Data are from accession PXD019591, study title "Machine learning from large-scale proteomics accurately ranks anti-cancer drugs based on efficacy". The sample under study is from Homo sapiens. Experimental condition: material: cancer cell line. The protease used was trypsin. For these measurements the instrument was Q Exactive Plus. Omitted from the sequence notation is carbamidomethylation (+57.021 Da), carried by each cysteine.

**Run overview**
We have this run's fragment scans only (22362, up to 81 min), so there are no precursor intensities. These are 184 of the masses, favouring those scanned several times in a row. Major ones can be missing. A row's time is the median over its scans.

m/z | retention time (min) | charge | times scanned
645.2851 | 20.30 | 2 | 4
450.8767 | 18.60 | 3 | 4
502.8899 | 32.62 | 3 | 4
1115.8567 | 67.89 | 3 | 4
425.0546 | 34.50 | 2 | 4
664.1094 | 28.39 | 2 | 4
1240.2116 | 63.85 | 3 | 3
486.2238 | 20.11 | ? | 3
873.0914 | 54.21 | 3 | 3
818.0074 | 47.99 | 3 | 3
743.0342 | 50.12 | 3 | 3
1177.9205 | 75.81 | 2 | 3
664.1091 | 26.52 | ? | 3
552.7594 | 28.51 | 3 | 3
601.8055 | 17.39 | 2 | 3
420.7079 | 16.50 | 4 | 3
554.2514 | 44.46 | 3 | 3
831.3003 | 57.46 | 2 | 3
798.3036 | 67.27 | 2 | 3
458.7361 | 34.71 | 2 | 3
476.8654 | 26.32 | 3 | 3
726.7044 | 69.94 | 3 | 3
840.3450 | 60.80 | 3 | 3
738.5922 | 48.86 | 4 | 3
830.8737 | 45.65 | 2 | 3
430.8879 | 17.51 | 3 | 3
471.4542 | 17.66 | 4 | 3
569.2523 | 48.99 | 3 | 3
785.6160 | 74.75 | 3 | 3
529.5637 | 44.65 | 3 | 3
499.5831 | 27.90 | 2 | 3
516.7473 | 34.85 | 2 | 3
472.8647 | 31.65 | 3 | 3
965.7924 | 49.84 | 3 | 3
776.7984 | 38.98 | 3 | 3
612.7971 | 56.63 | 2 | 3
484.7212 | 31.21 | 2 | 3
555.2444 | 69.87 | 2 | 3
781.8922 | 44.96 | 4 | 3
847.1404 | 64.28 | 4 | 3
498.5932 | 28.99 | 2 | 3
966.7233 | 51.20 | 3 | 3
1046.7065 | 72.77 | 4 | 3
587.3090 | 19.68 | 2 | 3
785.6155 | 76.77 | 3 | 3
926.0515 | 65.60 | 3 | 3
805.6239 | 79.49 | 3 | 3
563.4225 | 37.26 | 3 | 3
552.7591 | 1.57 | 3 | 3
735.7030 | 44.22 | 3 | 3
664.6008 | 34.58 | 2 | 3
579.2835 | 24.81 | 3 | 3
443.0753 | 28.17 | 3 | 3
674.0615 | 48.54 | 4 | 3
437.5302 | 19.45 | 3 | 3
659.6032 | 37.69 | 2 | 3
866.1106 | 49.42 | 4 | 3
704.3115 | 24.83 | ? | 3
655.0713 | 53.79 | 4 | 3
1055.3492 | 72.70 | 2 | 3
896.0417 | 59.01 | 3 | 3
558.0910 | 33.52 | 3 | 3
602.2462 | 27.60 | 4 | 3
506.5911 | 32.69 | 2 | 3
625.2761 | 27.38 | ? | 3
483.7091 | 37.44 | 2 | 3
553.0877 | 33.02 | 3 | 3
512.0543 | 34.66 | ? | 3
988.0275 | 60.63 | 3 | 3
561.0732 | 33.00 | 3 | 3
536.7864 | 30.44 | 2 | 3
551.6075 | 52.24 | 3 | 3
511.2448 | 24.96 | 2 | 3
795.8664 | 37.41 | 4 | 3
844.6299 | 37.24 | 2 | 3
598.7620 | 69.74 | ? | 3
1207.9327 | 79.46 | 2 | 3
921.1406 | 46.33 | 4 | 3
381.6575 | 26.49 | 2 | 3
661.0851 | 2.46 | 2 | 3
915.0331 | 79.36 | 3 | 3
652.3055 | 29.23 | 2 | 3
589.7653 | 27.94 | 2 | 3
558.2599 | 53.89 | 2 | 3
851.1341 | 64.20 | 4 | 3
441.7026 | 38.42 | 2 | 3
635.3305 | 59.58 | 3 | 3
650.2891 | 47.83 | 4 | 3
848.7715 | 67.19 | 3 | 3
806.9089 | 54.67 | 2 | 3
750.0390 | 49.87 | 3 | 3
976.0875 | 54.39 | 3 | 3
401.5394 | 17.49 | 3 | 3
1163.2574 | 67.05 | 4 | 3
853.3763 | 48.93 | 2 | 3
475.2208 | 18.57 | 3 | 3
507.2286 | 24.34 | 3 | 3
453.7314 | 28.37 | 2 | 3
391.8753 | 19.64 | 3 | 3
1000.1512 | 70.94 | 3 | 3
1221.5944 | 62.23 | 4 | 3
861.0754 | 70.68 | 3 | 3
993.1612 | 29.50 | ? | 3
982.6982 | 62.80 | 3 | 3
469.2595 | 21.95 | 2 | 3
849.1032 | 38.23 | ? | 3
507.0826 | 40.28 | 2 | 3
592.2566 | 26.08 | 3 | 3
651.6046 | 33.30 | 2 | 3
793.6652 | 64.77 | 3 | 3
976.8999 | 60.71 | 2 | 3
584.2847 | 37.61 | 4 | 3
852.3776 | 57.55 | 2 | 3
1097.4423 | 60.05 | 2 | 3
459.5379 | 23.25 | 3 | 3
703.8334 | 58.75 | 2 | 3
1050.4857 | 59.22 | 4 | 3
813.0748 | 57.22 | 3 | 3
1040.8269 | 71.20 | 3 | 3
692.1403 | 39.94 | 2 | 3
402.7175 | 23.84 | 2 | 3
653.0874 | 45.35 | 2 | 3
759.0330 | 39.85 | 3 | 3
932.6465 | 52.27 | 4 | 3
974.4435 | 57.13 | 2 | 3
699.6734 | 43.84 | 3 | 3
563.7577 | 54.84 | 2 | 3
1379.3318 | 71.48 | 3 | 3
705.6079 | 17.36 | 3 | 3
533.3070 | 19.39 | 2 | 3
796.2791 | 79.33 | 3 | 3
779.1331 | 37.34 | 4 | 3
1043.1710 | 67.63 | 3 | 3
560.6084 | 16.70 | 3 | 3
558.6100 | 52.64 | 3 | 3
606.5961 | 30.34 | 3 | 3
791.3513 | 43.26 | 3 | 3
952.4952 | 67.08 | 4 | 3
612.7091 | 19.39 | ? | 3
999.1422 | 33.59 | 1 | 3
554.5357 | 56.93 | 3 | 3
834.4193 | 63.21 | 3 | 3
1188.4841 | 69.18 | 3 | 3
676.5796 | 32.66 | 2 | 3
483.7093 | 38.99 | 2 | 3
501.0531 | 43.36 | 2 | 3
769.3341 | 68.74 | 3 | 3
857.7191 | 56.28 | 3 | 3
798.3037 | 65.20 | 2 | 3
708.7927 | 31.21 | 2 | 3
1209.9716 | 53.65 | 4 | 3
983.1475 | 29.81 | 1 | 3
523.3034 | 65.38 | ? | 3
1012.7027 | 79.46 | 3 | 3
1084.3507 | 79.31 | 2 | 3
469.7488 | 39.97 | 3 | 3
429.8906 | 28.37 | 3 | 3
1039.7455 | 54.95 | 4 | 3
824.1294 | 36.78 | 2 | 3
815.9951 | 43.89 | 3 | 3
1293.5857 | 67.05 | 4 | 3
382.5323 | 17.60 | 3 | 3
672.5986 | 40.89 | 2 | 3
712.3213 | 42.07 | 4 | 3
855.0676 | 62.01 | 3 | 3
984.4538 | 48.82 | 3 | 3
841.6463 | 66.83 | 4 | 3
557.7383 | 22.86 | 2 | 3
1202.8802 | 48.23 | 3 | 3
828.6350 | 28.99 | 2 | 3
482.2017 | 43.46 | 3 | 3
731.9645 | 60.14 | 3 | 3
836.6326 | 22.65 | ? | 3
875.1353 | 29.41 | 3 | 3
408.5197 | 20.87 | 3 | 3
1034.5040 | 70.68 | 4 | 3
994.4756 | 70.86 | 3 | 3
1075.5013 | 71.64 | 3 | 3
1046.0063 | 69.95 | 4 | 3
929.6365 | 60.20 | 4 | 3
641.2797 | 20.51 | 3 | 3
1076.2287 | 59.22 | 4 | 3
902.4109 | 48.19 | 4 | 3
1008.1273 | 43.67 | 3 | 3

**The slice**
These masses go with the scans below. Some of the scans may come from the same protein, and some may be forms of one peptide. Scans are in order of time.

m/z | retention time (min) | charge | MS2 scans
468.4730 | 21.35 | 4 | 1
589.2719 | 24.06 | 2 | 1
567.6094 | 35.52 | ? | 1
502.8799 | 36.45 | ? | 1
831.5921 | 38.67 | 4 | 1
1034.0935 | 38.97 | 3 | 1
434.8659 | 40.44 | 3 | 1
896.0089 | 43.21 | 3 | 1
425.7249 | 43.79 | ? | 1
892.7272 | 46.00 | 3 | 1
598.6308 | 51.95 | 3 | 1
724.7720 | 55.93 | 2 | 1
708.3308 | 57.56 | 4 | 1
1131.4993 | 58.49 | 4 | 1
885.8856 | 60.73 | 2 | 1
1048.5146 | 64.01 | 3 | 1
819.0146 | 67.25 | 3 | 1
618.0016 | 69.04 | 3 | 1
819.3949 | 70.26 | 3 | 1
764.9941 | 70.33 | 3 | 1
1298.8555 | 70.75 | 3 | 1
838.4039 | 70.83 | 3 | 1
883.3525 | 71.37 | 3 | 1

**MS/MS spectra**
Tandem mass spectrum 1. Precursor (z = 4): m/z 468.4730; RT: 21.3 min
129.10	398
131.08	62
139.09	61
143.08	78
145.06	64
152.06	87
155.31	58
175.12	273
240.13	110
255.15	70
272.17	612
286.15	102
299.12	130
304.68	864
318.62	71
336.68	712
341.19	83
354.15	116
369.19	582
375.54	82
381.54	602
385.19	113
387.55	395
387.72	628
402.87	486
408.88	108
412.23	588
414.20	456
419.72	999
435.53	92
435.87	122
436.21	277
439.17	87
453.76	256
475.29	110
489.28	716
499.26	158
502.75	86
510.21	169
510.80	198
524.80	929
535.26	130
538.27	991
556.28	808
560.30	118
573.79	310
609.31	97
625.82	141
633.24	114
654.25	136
Plausible peptides:
1. KGS[+79.9663]GKRPAAAAAAGSAS[+79.9663]PR	high, 99%
From: ATPase WRNIP1 (WRNIP1, Q96S55)
Fragment ions: int AA = 143.08, int GS = 145.06, y1 = 175.12, int PAA = 240.13, b3-H3PO4 = 255.15, y2 = 272.17, y5++ = 299.12, y6-H2O++ = 318.62, y3-H3PO4 = 341.19, y7-H2O++ = 354.15, y9-H3PO4++ = 385.19, y4-H3PO4 = 412.23, y3 = 439.17, b10-H3PO4++ = 453.76, b11-H3PO4++ = 489.28, y5-H3PO4 = 499.26, b10++ = 502.75, y4 = 510.21, b12-H3PO4++ = 524.80, b11++ = 538.27, y6-H3PO4 = 556.28, b12++ = 573.79, b13++ = 609.31, y6 = 654.25

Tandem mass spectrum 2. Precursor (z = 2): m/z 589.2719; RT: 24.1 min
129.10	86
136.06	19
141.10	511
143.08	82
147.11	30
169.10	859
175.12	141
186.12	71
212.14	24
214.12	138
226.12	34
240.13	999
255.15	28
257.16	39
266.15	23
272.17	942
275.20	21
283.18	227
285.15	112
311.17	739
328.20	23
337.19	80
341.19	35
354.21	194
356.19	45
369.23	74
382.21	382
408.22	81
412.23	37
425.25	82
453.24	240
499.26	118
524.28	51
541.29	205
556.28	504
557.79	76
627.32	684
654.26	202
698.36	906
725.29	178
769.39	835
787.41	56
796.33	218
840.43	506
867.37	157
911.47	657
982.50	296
Relative to scan 1, this peptide measures about 693.33 Da lighter. Shared peaks include that scan's y1, y2 and y6.
Plausible peptides:
1. PAAAAAAGSAS[+79.9663]PR	fairly high, 95%
From: ATPase WRNIP1 (WRNIP1, Q96S55)
Fragment ions: a2 = 141.10, int AA = 143.08, b2 = 169.10, y1 = 175.12, a3 = 212.14, int AAA = 214.12, b3 = 240.13, y2-NH3 = 255.15, y2 = 272.17, a4 = 283.18, int AAAA = 285.15, b4 = 311.17, y3-H3PO4 = 341.19, a5 = 354.21, b5 = 382.21, y4-H3PO4 = 412.23, a6 = 425.25, b6 = 453.24, y5-H3PO4 = 499.26, b7 = 524.28, y6-H3PO4 = 556.28, y7-H3PO4 = 627.32, y6 = 654.26, y8-H3PO4 = 698.36, y7 = 725.29, y9-H3PO4 = 769.39, y8 = 796.33, y10-H3PO4 = 840.43, y9 = 867.37, y11-H3PO4 = 911.47, y12-H3PO4 = 982.50

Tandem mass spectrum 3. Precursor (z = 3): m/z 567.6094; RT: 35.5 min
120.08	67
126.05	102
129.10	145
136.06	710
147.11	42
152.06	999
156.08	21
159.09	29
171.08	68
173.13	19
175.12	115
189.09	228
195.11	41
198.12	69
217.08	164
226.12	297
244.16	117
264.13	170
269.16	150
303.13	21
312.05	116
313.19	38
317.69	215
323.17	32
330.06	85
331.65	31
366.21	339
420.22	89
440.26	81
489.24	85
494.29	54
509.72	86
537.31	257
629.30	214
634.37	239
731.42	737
Plausible peptides:
1. ASS[+79.9663]PPPQPQPPPPPAR	medium, 65%
2. AS[+79.9663]SPPPQPQPPPPPAR	very low, 25%
From: Pleckstrin homology domain-containing family G member 2 (PLEKHG2, Q9H7P9)
Fragment ions (best match): y1 = 175.12, y5++ = 269.16, y6++ = 317.69, int PPQ = 323.17, y7++ = 366.21, int PPPQ = 420.22, y4 = 440.26, y5 = 537.31, y6 = 634.37, y7 = 731.42

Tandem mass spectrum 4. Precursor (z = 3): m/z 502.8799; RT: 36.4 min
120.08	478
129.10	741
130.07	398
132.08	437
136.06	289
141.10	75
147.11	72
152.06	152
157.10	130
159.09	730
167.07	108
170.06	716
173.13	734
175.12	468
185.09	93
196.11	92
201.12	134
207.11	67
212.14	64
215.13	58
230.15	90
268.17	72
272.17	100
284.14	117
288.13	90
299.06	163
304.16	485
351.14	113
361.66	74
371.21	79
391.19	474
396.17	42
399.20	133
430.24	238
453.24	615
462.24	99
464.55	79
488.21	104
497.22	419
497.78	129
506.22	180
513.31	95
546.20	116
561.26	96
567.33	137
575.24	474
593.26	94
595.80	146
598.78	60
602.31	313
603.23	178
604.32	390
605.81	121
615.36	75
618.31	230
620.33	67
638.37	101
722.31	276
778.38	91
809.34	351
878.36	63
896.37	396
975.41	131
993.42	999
Plausible peptides:
1. WTKPSSFS[+79.9663]DSER	high, 98%
From: LEM domain-containing protein 2 (LEMD2, Q8NC56)
Fragment ions: imm F = 120.08, int PS-CO = 157.10, imm W = 159.09, y1 = 175.12, int PS = 185.09, int TK-H2O = 212.14, int TK = 230.15, y5-H3PO4++ = 288.13, y2 = 304.16, y6-H3PO4++ = 361.66, y3 = 391.19, b3-NH3 = 399.20, y4-H2O = 488.21, y9-H3PO4++ = 497.22, y4 = 506.22, y9++ = 546.20, y10-H3PO4++ = 561.26, y5-H3PO4 = 575.24, y6-H3PO4 = 722.31, y7-H3PO4 = 809.34, y8-H3PO4 = 896.37, y9-H3PO4 = 993.42

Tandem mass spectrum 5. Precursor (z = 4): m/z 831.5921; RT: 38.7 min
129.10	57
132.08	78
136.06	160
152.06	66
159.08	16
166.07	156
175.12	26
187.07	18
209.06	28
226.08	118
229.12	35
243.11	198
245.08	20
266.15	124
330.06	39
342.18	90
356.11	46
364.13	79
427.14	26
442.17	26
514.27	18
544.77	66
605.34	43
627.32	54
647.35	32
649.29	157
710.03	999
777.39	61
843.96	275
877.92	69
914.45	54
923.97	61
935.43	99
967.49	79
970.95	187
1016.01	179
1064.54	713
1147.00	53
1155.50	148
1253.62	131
Plausible peptides:
1. NQVEEDAEDS[+79.9663]GEADDEEKPEIHKPGQNSF	fairly high, 90%
From: WD repeat and HMG-box DNA-binding protein 1 (WDHD1, O75717)
Fragment ions: b2-NH3 = 226.08, b2 = 243.11, b3 = 342.18, y9++ = 514.27, int PEIHK = 605.34, y11++ = 627.32, y6 = 649.29, y7 = 777.39, y15++ = 877.92, y8 = 914.45, y16++ = 935.43, y17++ = 970.95, y11 = 1253.62

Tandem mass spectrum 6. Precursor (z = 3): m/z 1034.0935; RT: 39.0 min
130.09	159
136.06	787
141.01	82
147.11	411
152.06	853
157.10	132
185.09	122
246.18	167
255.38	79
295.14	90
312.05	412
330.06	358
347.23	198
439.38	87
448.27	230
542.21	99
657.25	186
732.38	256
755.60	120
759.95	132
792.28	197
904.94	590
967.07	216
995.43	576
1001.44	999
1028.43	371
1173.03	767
Plausible peptides:
1. SPQNDDHS[+79.9663]DTDSEENRDNQQFLTTVK	medium, 65%
2. SPQNDDHSDT[+79.9663]DSEENRDNQQFLTTVK	very low, 15%
3. anything else	very low, 20%
From: Poly(ADP-ribose) glycohydrolase (PARG, Q86W56)
Fragment ions (best match): y1-NH3 = 130.09, y1 = 147.11, a2 = 157.10, b2 = 185.09, y2 = 246.18, b3-H2O = 295.14, y3 = 347.23, y4 = 448.27, b5 = 542.21, b6 = 657.25, y12++ = 732.38, y15++ = 904.94, precursor-H3PO4+++ = 1001.44, precursor-NH3+++ = 1028.43

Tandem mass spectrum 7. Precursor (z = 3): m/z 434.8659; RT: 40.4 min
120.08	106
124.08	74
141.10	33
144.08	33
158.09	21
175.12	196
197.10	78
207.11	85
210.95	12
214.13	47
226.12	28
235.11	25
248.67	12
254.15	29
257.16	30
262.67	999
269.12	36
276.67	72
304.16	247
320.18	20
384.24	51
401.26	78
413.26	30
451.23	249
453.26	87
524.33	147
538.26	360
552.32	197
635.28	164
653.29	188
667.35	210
Plausible peptides:
1. GRLGS[+79.9663]VDSFER	high, 99%
From: TBC1 domain family member 4 (TBC1D4, O60343)
Fragment ions: imm F = 120.08, y1-NH3 = 158.09, y1 = 175.12, b2-NH3 = 197.10, int SF-CO = 207.11, b2 = 214.13, y3++ = 226.12, int SF = 235.11, b6-H3PO4++ = 276.67, y2 = 304.16, b4 = 384.24, y3 = 451.23, b5-H3PO4 = 453.26, y4 = 538.26, b6-H3PO4 = 552.32, y5-H2O = 635.28, y5 = 653.29, b7-H3PO4 = 667.35

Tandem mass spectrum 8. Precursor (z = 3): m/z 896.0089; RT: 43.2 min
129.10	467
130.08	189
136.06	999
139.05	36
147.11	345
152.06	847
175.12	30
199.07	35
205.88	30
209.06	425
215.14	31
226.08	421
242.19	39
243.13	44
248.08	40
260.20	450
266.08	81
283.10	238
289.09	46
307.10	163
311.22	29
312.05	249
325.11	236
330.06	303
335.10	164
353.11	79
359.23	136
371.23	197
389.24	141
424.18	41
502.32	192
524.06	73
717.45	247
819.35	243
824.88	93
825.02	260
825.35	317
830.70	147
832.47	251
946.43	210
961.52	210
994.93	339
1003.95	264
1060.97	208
Plausible peptides:
1. [-17.0265]-QNGSNDS[+79.9663]DRYS[+79.9663]DNEEDSKIELK	very low, 35%
2. [-17.0265]-QNGSNDSDRY[+79.9663]S[+79.9663]DNEEDSKIELK	very low, 20%
3. [-17.0265]-QNGSNDS[+79.9663]DRY[+79.9663]SDNEEDSKIELK	very low, 15%
4. [-17.0265]-QNGS[+79.9663]NDSDRYS[+79.9663]DNEEDSKIELK	very low, 10%
5. anything else	very low, 20%
From: Lamina-associated polypeptide 2, isoforms beta/gamma (TMPO, P42167), if the peptide is right
Fragment ions (best match): y1-H2O = 129.10, y1-NH3 = 130.08, y1 = 147.11, b2-NH3 = 209.06, int IE-CO = 215.14, b2 = 226.08, y2-H2O = 242.19, int IE = 243.13, y2 = 260.20, b3-NH3 = 266.08, b3 = 283.10, b4-NH3 = 353.11, y6++ = 359.23, y3-H2O = 371.23, y3 = 389.24, y4 = 502.32, y6 = 717.45, y13++ = 825.35, y7 = 832.47, y8 = 961.52

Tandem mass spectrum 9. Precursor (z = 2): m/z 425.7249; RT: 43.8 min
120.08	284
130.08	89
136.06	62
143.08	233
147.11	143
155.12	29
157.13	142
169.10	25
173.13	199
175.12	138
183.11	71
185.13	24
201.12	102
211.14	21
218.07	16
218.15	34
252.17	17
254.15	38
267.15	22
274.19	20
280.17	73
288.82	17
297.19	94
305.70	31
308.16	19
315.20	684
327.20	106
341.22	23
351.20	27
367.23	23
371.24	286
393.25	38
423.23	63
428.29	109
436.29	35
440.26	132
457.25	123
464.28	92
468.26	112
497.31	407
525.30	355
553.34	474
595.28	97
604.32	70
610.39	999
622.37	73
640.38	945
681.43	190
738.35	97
Plausible peptides:
1. AALS[+79.9663]LPAK	high, 99%
From: Nucleolar and coiled-body phosphoprotein 1 (NOLC1, Q14978)
Fragment ions: y1-NH3 = 130.08, b2 = 143.08, y1 = 147.11, int AL-CO = 157.13, int PA = 169.10, int AL = 185.13, y2-NH3 = 201.12, int LP = 211.14, y2 = 218.15, y3-H2O = 297.19, y6-H3PO4++ = 305.70, y3 = 315.20, y7-H3PO4++ = 341.22, y4 = 428.29, y5-H3PO4 = 497.31, y5 = 595.28, y6-H3PO4 = 610.39, y7-H3PO4 = 681.43

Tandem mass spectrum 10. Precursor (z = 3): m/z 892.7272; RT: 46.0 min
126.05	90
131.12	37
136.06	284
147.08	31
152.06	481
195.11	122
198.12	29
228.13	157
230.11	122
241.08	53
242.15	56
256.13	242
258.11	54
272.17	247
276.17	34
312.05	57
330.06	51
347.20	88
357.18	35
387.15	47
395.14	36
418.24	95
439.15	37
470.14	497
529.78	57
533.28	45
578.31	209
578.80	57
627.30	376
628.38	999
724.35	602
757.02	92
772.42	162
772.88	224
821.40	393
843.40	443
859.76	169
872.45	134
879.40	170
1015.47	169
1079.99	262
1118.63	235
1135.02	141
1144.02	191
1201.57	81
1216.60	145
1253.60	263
Plausible peptides:
1. SSVQEECVSTISSS[+79.9663]KDEDPLAATR	very low, 30%
2. SSVQEECVSTIS[+79.9663]SSKDEDPLAATR	very low, 20%
3. SSVQEECVSTISS[+79.9663]SKDEDPLAATR	very low, 20%
4. SSVQEECVST[+79.9663]ISSSKDEDPLAATR	very low, 10%
5. anything else	very low, 20%
From: tRNA methyltransferase 10 homolog C (TRMT10C, Q7L0Y3), if the peptide is right
Fragment ions (best match): a2 = 147.08, b3-H2O = 256.13, y2 = 276.17, y3 = 347.20, int VQE = 357.18, int QEE = 387.15, y4 = 418.24, y6 = 628.38, y8 = 872.45, y16++ = 879.40

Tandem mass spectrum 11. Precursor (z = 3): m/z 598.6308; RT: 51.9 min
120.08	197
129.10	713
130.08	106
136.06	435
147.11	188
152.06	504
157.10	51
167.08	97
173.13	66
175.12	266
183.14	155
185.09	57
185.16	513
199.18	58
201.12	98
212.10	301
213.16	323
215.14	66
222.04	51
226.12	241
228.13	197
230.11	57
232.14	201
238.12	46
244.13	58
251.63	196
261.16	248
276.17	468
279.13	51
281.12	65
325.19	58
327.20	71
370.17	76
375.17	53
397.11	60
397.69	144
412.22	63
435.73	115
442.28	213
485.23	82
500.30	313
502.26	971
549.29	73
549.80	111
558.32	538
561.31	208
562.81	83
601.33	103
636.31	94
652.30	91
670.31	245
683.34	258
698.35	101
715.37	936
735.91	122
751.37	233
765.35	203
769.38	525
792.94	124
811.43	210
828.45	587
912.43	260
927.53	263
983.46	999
Plausible peptides:
1. S[+79.9663]TQAATQVVLNVPETR	medium, 65%
2. ST[+79.9663]QAATQVVLNVPETR	very low, 30%
From: Mitochondrial-processing peptidase subunit beta (PMPCB, O75439)
Fragment ions (best match): y2-NH3++ = 130.08, y1 = 175.12, int AAT-H2O = 226.12, int AAT = 244.13, y4++ = 251.63, y2 = 276.17, int QVV = 327.20, b4-H3PO4 = 370.17, b3 = 397.11, y4-NH3 = 485.23, y4 = 502.26, y5 = 601.33, b7-H3PO4 = 670.31, y6-NH3 = 698.35, y6 = 715.37, b8-H3PO4 = 769.38, y7-NH3 = 811.43, y7 = 828.45, y8 = 927.53

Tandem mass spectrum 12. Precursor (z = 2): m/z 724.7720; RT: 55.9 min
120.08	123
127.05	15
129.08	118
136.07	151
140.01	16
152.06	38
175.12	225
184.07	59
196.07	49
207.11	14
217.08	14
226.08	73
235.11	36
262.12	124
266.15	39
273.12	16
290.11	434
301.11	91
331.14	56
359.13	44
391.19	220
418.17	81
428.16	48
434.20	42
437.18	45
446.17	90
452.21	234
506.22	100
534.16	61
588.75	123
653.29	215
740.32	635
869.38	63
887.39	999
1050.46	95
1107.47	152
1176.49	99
Plausible peptides:
1. SSS[+79.9663]GYFSFDTDR	fairly high, 95%
From: Bcl-2-like protein 11 (BCL2L11, O43521)
Fragment ions: imm F = 120.08, imm Y = 136.07, y1 = 175.12, int FS-CO = 207.11, int DT = 217.08, int FS = 235.11, y2-NH3 = 273.12, b4-H3PO4 = 301.11, y3 = 391.19, y4 = 506.22, y10-H3PO4++ = 588.75, y5 = 653.29, y6 = 740.32, y7-H2O = 869.38, y7 = 887.39, y9 = 1107.47, y10-H3PO4 = 1176.49

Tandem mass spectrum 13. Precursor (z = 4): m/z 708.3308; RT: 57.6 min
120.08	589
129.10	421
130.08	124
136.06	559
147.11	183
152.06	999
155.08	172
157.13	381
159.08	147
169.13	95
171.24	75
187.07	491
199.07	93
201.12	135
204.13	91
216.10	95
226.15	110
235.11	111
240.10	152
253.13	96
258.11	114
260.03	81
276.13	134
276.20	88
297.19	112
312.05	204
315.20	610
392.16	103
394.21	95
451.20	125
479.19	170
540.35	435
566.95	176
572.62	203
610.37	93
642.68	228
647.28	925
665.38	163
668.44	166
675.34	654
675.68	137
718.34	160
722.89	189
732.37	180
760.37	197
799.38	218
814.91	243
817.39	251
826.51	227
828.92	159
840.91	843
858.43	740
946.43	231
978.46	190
Plausible peptides:
1. SPM[+15.9949]FPALGEASS[+79.9663]DDDLFQSAKPKPAK	fairly high, 85%
2. SPM[+15.9949]FPALGEAS[+79.9663]SDDDLFQSAKPKPAK	very low, 15%
From: WASH complex subunit 2A (WASHC2A, Q641Q2) (or a close relative)
Fragment ions (best match): imm F = 120.08, y1-H2O = 129.10, y1-NH3 = 130.08, y1 = 147.11, int AS = 159.08, int GE = 187.07, y2-NH3 = 201.12, int QS = 216.10, int KP = 226.15, int GEA-H2O = 240.10, int GEA = 258.11, int FQ = 276.13, y3-H2O = 297.19, y3 = 315.20, int PM[+15.9949]F = 392.16, b4 = 479.19, y5 = 540.35, b6 = 647.28, y12++ = 665.38, y6 = 668.44, y13++ = 722.89, a7 = 732.37, b7 = 760.37, b8-H2O = 799.38, y15-H3PO4++ = 814.91, b8 = 817.39, y8 = 826.51, y16-H3PO4++ = 858.43, b9 = 946.43

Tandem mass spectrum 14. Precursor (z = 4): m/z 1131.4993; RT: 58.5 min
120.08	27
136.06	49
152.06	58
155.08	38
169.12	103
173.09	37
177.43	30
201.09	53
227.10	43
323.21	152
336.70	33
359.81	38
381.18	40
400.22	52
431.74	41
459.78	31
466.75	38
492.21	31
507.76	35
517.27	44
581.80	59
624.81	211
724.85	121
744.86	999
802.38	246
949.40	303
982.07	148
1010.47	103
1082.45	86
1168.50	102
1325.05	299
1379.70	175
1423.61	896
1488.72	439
Plausible peptides:
1. AEPPKPEVVDSTESIPVS[+79.9663]DEDSDAMVDDPNDEDFVPFRPR	very low, 20%
2. AEPPKPEVVDSTESIPVSDEDS[+79.9663]DAMVDDPNDEDFVPFRPR	very low, 15%
3. AEPPKPEVVDS[+79.9663]TESIPVSDEDSDAMVDDPNDEDFVPFRPR	very low, 10%
4. AEPPKPEVVDSTES[+79.9663]IPVSDEDSDAMVDDPNDEDFVPFRPR	very low, 10%
5. anything else	low, 45%
From: Zinc finger MYM-type protein 3 (ZMYM3, Q14202), if the peptide is right
Fragment ions (best match): imm F = 120.08, a2 = 173.09, b2 = 201.09, int EP = 227.10, int PPK = 323.21, y5++ = 336.70, y9++ = 581.80, b14-H2O++ = 724.85, y12++ = 744.86, y13++ = 802.38, y25+++ = 982.07, y17++ = 1010.47, y25-H3PO4++ = 1423.61, y12 = 1488.72

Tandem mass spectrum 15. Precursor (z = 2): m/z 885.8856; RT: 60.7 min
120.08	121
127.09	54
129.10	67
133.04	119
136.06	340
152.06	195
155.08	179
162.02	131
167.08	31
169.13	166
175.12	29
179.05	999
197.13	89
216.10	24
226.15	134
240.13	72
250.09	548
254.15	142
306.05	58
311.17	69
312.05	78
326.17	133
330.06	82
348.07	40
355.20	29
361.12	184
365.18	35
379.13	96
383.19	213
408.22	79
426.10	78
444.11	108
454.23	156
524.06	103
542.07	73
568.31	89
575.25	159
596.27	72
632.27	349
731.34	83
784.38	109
Plausible peptides:
1. GLSAGSLS[+79.9663]ESAVGPVEAC	very low, 30%
2. GLSAGSLSES[+79.9663]AVGPVEAC	very low, 25%
3. GLSAGS[+79.9663]LSESAVGPVEAC	very low, 20%
4. GLS[+79.9663]AGSLSESAVGPVEAC	very low, 10%
From: Cerebral cavernous malformations 2 protein (CCM2, Q9BSQ5)
Fragment ions (best match): int GP-CO = 127.09, imm C(cam) = 133.04, int GP = 155.08, int PV-CO = 169.13, y1 = 179.05, int PV = 197.13, int SAG = 216.10, b3-H2O = 240.13, y2 = 250.09, int VGP = 254.15, b4-H2O = 311.17, int PVE = 326.17, y3-H2O = 361.12, y3 = 379.13, int GPVE = 383.19, b7-H2O = 568.31, y5 = 575.25, y6 = 632.27, y7 = 731.34, b9-H3PO4 = 784.38

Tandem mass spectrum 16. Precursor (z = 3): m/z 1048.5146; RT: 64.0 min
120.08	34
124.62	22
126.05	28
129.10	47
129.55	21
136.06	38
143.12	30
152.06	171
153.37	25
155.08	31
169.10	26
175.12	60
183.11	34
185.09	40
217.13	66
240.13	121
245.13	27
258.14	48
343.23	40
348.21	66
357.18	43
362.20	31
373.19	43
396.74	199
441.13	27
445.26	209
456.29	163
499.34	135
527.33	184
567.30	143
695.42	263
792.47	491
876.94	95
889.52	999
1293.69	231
Plausible peptides:
1. LSGINEIPRPFS[+79.9663]PPVTSNTS[+79.9663]PPPAAPLAR	low, 45%
2. LSGINEIPRPFS[+79.9663]PPVTS[+79.9663]NTSPPPAAPLAR	very low, 20%
3. LSGINEIPRPFS[+79.9663]PPVT[+79.9663]SNTSPPPAAPLAR	very low, 10%
4. LS[+79.9663]GINEIPRPFSPPVTSNTS[+79.9663]PPPAAPLAR	very low, 5%
5. anything else	very low, 20%
From: F-BAR domain only protein 2 (FCHO2, Q0JRZ9), if the peptide is right
Fragment ions (best match): imm F = 120.08, int PA = 169.10, y1 = 175.12, b2-H2O = 183.11, int PF-CO = 217.13, b3-H2O = 240.13, int PF = 245.13, b3 = 258.14, y7++ = 348.21, int INE = 357.18, y8++ = 396.74, y9++ = 445.26, y4 = 456.29, y5 = 527.33, y7 = 695.42, y8 = 792.47, y17++ = 876.94, y9 = 889.52, b12-H3PO4 = 1293.69

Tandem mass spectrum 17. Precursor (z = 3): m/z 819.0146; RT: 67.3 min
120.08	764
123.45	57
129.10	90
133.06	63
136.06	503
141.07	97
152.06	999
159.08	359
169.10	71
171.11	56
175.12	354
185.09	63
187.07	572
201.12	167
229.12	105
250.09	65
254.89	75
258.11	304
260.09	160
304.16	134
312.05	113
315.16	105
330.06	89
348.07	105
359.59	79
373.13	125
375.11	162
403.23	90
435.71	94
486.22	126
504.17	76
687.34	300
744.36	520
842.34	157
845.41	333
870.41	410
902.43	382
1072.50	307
Plausible peptides:
1. GEADLFDSGDIFSTGTGSQS[+79.9663]VER	low, 55%
2. GEADLFDSGDIFSTGTGS[+79.9663]QSVER	low, 40%
From: WASH complex subunit 2A (WASHC2A, Q641Q2) (or a close relative)
Fragment ions (best match): imm F = 120.08, a2 = 159.08, y1 = 175.12, b2 = 187.07, int DL = 229.12, b3 = 258.11, int DSG = 260.09, y2 = 304.16, b4 = 373.13, int DSGD = 375.11, y3 = 403.23, b5 = 486.22, y6-H3PO4 = 687.34, y7-H3PO4 = 744.36, y7 = 842.34, y8-H3PO4 = 845.41, y9-H3PO4 = 902.43

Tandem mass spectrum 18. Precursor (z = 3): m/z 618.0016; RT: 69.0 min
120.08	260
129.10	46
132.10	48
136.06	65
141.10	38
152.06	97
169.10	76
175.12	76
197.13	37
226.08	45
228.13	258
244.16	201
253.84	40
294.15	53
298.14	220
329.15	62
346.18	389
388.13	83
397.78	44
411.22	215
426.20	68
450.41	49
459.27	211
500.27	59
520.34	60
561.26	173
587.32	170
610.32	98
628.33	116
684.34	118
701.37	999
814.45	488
Plausible peptides:
1. QDLASLPAELINQIGNR	fairly high, 90%
From: Nucleus accumbens-associated protein 1 (NACC1, Q96RE7)
Fragment ions: int PA-CO = 141.10, int PA = 169.10, y1 = 175.12, b2-H2O = 226.08, int IN = 228.13, int PAE = 298.14, y3-NH3 = 329.15, y3 = 346.18, int LPAE = 411.22, y4 = 459.27, y5 = 587.32, b6-H2O = 610.32, b6 = 628.33, y6-NH3 = 684.34, y6 = 701.37, y7 = 814.45

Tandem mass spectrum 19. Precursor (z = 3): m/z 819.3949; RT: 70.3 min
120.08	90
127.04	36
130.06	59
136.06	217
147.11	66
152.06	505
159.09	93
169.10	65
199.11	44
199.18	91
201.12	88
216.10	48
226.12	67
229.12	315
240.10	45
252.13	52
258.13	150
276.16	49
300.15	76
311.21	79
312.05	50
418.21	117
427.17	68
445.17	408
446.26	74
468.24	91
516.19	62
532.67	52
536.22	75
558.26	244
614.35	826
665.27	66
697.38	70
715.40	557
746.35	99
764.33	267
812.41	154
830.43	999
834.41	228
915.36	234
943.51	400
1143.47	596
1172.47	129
Plausible peptides:
1. WAPPGPS[+79.9663]PSSGALDLLDTPAGLEK	medium, 65%
2. WAPPGPSPS[+79.9663]SGALDLLDTPAGLEK	very low, 15%
3. WAPPGPSPSS[+79.9663]GALDLLDTPAGLEK	very low, 10%
From: Zinc finger MYM-type protein 3 (ZMYM3, Q14202)
Fragment ions (best match): y1 = 147.11, imm W = 159.09, int AP = 169.10, int TP = 199.11, int LD-CO = 201.12, int SGA = 216.10, int PAG = 226.12, int LD = 229.12, int PPG = 252.13, y2 = 276.16, int ALD = 300.15, y4 = 446.26, int PAGLE = 468.24, y6 = 614.35, y7-H2O = 697.38, y7 = 715.40, y8-H2O = 812.41, y8 = 830.43, y9 = 943.51, b12 = 1172.47

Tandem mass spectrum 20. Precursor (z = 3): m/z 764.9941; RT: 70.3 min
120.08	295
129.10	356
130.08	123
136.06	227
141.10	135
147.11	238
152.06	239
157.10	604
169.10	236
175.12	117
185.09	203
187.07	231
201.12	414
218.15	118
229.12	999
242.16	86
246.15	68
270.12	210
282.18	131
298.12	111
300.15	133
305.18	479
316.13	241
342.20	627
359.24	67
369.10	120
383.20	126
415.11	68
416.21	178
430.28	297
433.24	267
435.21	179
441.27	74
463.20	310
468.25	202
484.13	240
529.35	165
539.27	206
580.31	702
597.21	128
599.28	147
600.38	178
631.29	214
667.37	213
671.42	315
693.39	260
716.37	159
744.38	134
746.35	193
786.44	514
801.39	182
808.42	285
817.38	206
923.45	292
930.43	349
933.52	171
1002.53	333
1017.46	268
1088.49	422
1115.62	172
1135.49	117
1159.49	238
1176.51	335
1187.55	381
Plausible peptides:
1. SPMFPALGEAS[+79.9663]SDDDLFQSAK	low, 55%
2. SPMFPALGEASS[+79.9663]DDDLFQSAK	low, 40%
From: WASH complex subunit 2A (WASHC2A, Q641Q2) (or a close relative)
Fragment ions (best match): imm F = 120.08, y1-H2O = 129.10, y1-NH3 = 130.08, y1 = 147.11, a2 = 157.10, b2 = 185.09, y2-NH3 = 201.12, y2 = 218.15, int PAL = 282.18, b3-H2O = 298.12, int LGE = 300.15, y3 = 305.18, b3 = 316.13, y4-NH3 = 416.21, y4 = 433.24, a4 = 435.21, b4 = 463.20, int PALGE = 468.25, y5 = 580.31, b6 = 631.29, y6 = 693.39, b8 = 801.39, y7 = 808.42, y8 = 923.45, b9 = 930.43

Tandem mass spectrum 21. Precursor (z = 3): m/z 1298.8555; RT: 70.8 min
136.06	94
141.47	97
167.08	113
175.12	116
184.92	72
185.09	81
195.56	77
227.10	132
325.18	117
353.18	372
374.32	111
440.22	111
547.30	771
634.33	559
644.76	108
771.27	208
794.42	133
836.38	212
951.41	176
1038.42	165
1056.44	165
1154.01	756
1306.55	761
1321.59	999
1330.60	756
Plausible peptides:
1. DYSPGDS[+79.9663]PPGTPPAS[+79.9663]PPSSAWQTFPEEDSDSPQFR with an M+1 precursor	very low, 15%
2. DYS[+79.9663]PGDSPPGTPPAS[+79.9663]PPSSAWQTFPEEDSDSPQFR with an M+1 precursor	very low, 10%
3. DYSPGDS[+79.9663]PPGTPPASPPSSAWQT[+79.9663]FPEEDSDSPQFR with an M+1 precursor	very low, 10%
4. DYS[+79.9663]PGDSPPGTPPASPPSSAWQT[+79.9663]FPEEDSDSPQFR with an M+1 precursor	very low, 5%
5. anything else	low, 60%
From: TBC1 domain family member 4 (TBC1D4, O60343), if the peptide is right
Fragment ions (best match): int SP-H2O = 167.08, y1 = 175.12, int SP = 185.09, int PE = 227.10, int PPGT = 353.18, int PPSSA = 440.22, y4 = 547.30, y5 = 634.33, y11-H2O++ = 644.76, y7 = 836.38, y8 = 951.41, y11 = 1306.55, y24-H3PO4++ = 1321.59

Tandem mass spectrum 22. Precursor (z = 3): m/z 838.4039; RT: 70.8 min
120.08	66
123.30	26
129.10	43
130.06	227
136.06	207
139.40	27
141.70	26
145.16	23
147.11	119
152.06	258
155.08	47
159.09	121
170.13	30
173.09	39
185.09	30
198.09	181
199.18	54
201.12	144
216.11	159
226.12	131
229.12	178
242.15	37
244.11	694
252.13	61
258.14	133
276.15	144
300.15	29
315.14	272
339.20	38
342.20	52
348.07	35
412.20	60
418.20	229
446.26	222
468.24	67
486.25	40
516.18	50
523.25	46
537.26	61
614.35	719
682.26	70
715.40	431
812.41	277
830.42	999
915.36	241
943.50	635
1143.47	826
Plausible peptides:
1. GWAPPGPS[+79.9663]PSSGALDLLDTPAGLEK	medium, 65%
2. GWAPPGPSPS[+79.9663]SGALDLLDTPAGLEK	very low, 10%
3. GWAPPGPSPSS[+79.9663]GALDLLDTPAGLEK	very low, 10%
From: Zinc finger MYM-type protein 3 (ZMYM3, Q14202)
Fragment ions (best match): y1-H2O = 129.10, y1 = 147.11, int PG = 155.08, imm W = 159.09, int PS = 185.09, int LD-CO = 201.12, a2 = 216.11, int PAG = 226.12, int LD = 229.12, int GAL = 242.15, b2 = 244.11, int PPG = 252.13, y2-H2O = 258.14, y2 = 276.15, int ALD = 300.15, b3 = 315.14, int PAGL = 339.20, int LDL = 342.20, b4 = 412.20, y4 = 446.26, int PAGLE = 468.24, int PPGPS[+79.9663] = 516.18, y6 = 614.35, y7 = 715.40, y8-H2O = 812.41, y8 = 830.42, y9 = 943.50

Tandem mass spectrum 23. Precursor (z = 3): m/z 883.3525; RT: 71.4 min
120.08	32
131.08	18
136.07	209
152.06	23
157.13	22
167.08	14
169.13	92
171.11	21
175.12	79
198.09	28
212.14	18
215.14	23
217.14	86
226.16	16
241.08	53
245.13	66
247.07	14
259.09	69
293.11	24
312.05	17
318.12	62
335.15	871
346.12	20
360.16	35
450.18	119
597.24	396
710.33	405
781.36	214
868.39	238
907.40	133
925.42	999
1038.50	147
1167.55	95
Plausible peptides:
1. LMDETTSES[+79.9663]DYEEIGSALFDCR	very low, 30%
2. LMDETTS[+79.9663]ESDYEEIGSALFDCR	very low, 25%
3. LMDET[+79.9663]TSESDYEEIGSALFDCR	very low, 20%
4. LMDETT[+79.9663]SESDYEEIGSALFDCR	very low, 15%
From: PHD finger protein 11 (PHF11, Q9UIL8)
Fragment ions (best match): imm F = 120.08, imm Y = 136.07, int IG = 171.11, y1 = 175.12, a2 = 217.14, int EE-H2O = 241.08, b2 = 245.13, int MD = 247.07, int EE = 259.09, int YE = 293.11, y2-NH3 = 318.12, y2 = 335.15, int DET = 346.12, b3 = 360.16, y3 = 450.18, y4 = 597.24, y5 = 710.33, y6 = 781.36, y7 = 868.39, y8 = 925.42, y9 = 1038.50, y10 = 1167.55

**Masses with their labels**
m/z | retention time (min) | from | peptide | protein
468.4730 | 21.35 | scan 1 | KGS[+79.9663]GKRPAAAAAAGSAS[+79.9663]PR | WRNIP1
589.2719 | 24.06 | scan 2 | PAAAAAAGSAS[+79.9663]PR | WRNIP1
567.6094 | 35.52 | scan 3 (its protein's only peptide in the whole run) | ASS[+79.9663]PPPQPQPPPPPAR (site uncertain) | PLEKHG2 (rests on one peptide)
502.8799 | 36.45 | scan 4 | WTKPSSFS[+79.9663]DSER | LEMD2
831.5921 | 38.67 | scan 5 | NQVEEDAEDS[+79.9663]GEADDEEKPEIHKPGQNSF | WDHD1
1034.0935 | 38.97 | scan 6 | SPQNDDHS[+79.9663]DTDSEENRDNQQFLTTVK (site uncertain) | PARG
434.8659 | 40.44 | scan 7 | GRLGS[+79.9663]VDSFER | TBC1D4
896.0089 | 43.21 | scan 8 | [-17.0265]-QNGSNDS[+79.9663]DRYS[+79.9663]DNEEDSKIELK (only a guess) | TMPO, if the peptide is right
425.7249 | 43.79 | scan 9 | AALS[+79.9663]LPAK | NOLC1
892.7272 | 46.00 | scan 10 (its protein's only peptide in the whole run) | SSVQEECVSTISSS[+79.9663]KDEDPLAATR (only a guess) | TRMT10C, if the peptide is right (rests on one peptide)
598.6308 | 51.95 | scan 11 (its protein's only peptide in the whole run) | S[+79.9663]TQAATQVVLNVPETR (site uncertain) | PMPCB (rests on one peptide)
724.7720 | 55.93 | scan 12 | SSS[+79.9663]GYFSFDTDR | BCL2L11
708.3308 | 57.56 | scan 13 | SPM[+15.9949]FPALGEASS[+79.9663]DDDLFQSAKPKPAK (site uncertain) | WASHC2A (or a close relative)
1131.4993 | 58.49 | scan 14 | AEPPKPEVVDSTESIPVS[+79.9663]DEDSDAMVDDPNDEDFVPFRPR (only a guess) | ZMYM3, if the peptide is right
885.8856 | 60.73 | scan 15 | GLSAGSLS[+79.9663]ESAVGPVEAC (site uncertain) | CCM2
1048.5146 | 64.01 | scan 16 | LSGINEIPRPFS[+79.9663]PPVTSNTS[+79.9663]PPPAAPLAR (only a guess) | FCHO2, if the peptide is right
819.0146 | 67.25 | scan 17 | GEADLFDSGDIFSTGTGSQS[+79.9663]VER (site uncertain) | WASHC2A (or a close relative)
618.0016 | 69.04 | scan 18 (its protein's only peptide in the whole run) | QDLASLPAELINQIGNR | NACC1 (rests on one peptide)
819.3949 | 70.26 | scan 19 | WAPPGPS[+79.9663]PSSGALDLLDTPAGLEK (site uncertain) | ZMYM3
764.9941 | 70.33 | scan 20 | SPMFPALGEAS[+79.9663]SDDDLFQSAK (site uncertain) | WASHC2A (or a close relative)
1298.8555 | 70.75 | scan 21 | DYSPGDS[+79.9663]PPGTPPAS[+79.9663]PPSSAWQTFPEEDSDSPQFR with an M+1 precursor (only a guess) | TBC1D4, if the peptide is right
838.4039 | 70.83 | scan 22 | GWAPPGPS[+79.9663]PSSGALDLLDTPAGLEK (site uncertain) | ZMYM3
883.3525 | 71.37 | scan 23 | LMDETTSES[+79.9663]DYEEIGSALFDCR (site uncertain) | PHF11

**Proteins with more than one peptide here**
- Scans 1 and 2: 2 peptides of ATPase WRNIP1 (WRNIP1, Q96S55). These scans cover residues 137-155 of its 665 residues.
- Scans 13, 17 and 20: 3 peptides of WASH complex subunit 2A (WASHC2A, Q641Q2). These scans cover residues 1125-1147 and 1169-1194 of its 1341 residues. Each could also come from a close relative.
- Scans 19 and 22: 2 peptides of Zinc finger MYM-type protein 3 (ZMYM3, Q14202). These scans cover residues 44-68 of its 1370 residues. Scan 14 may belong here too.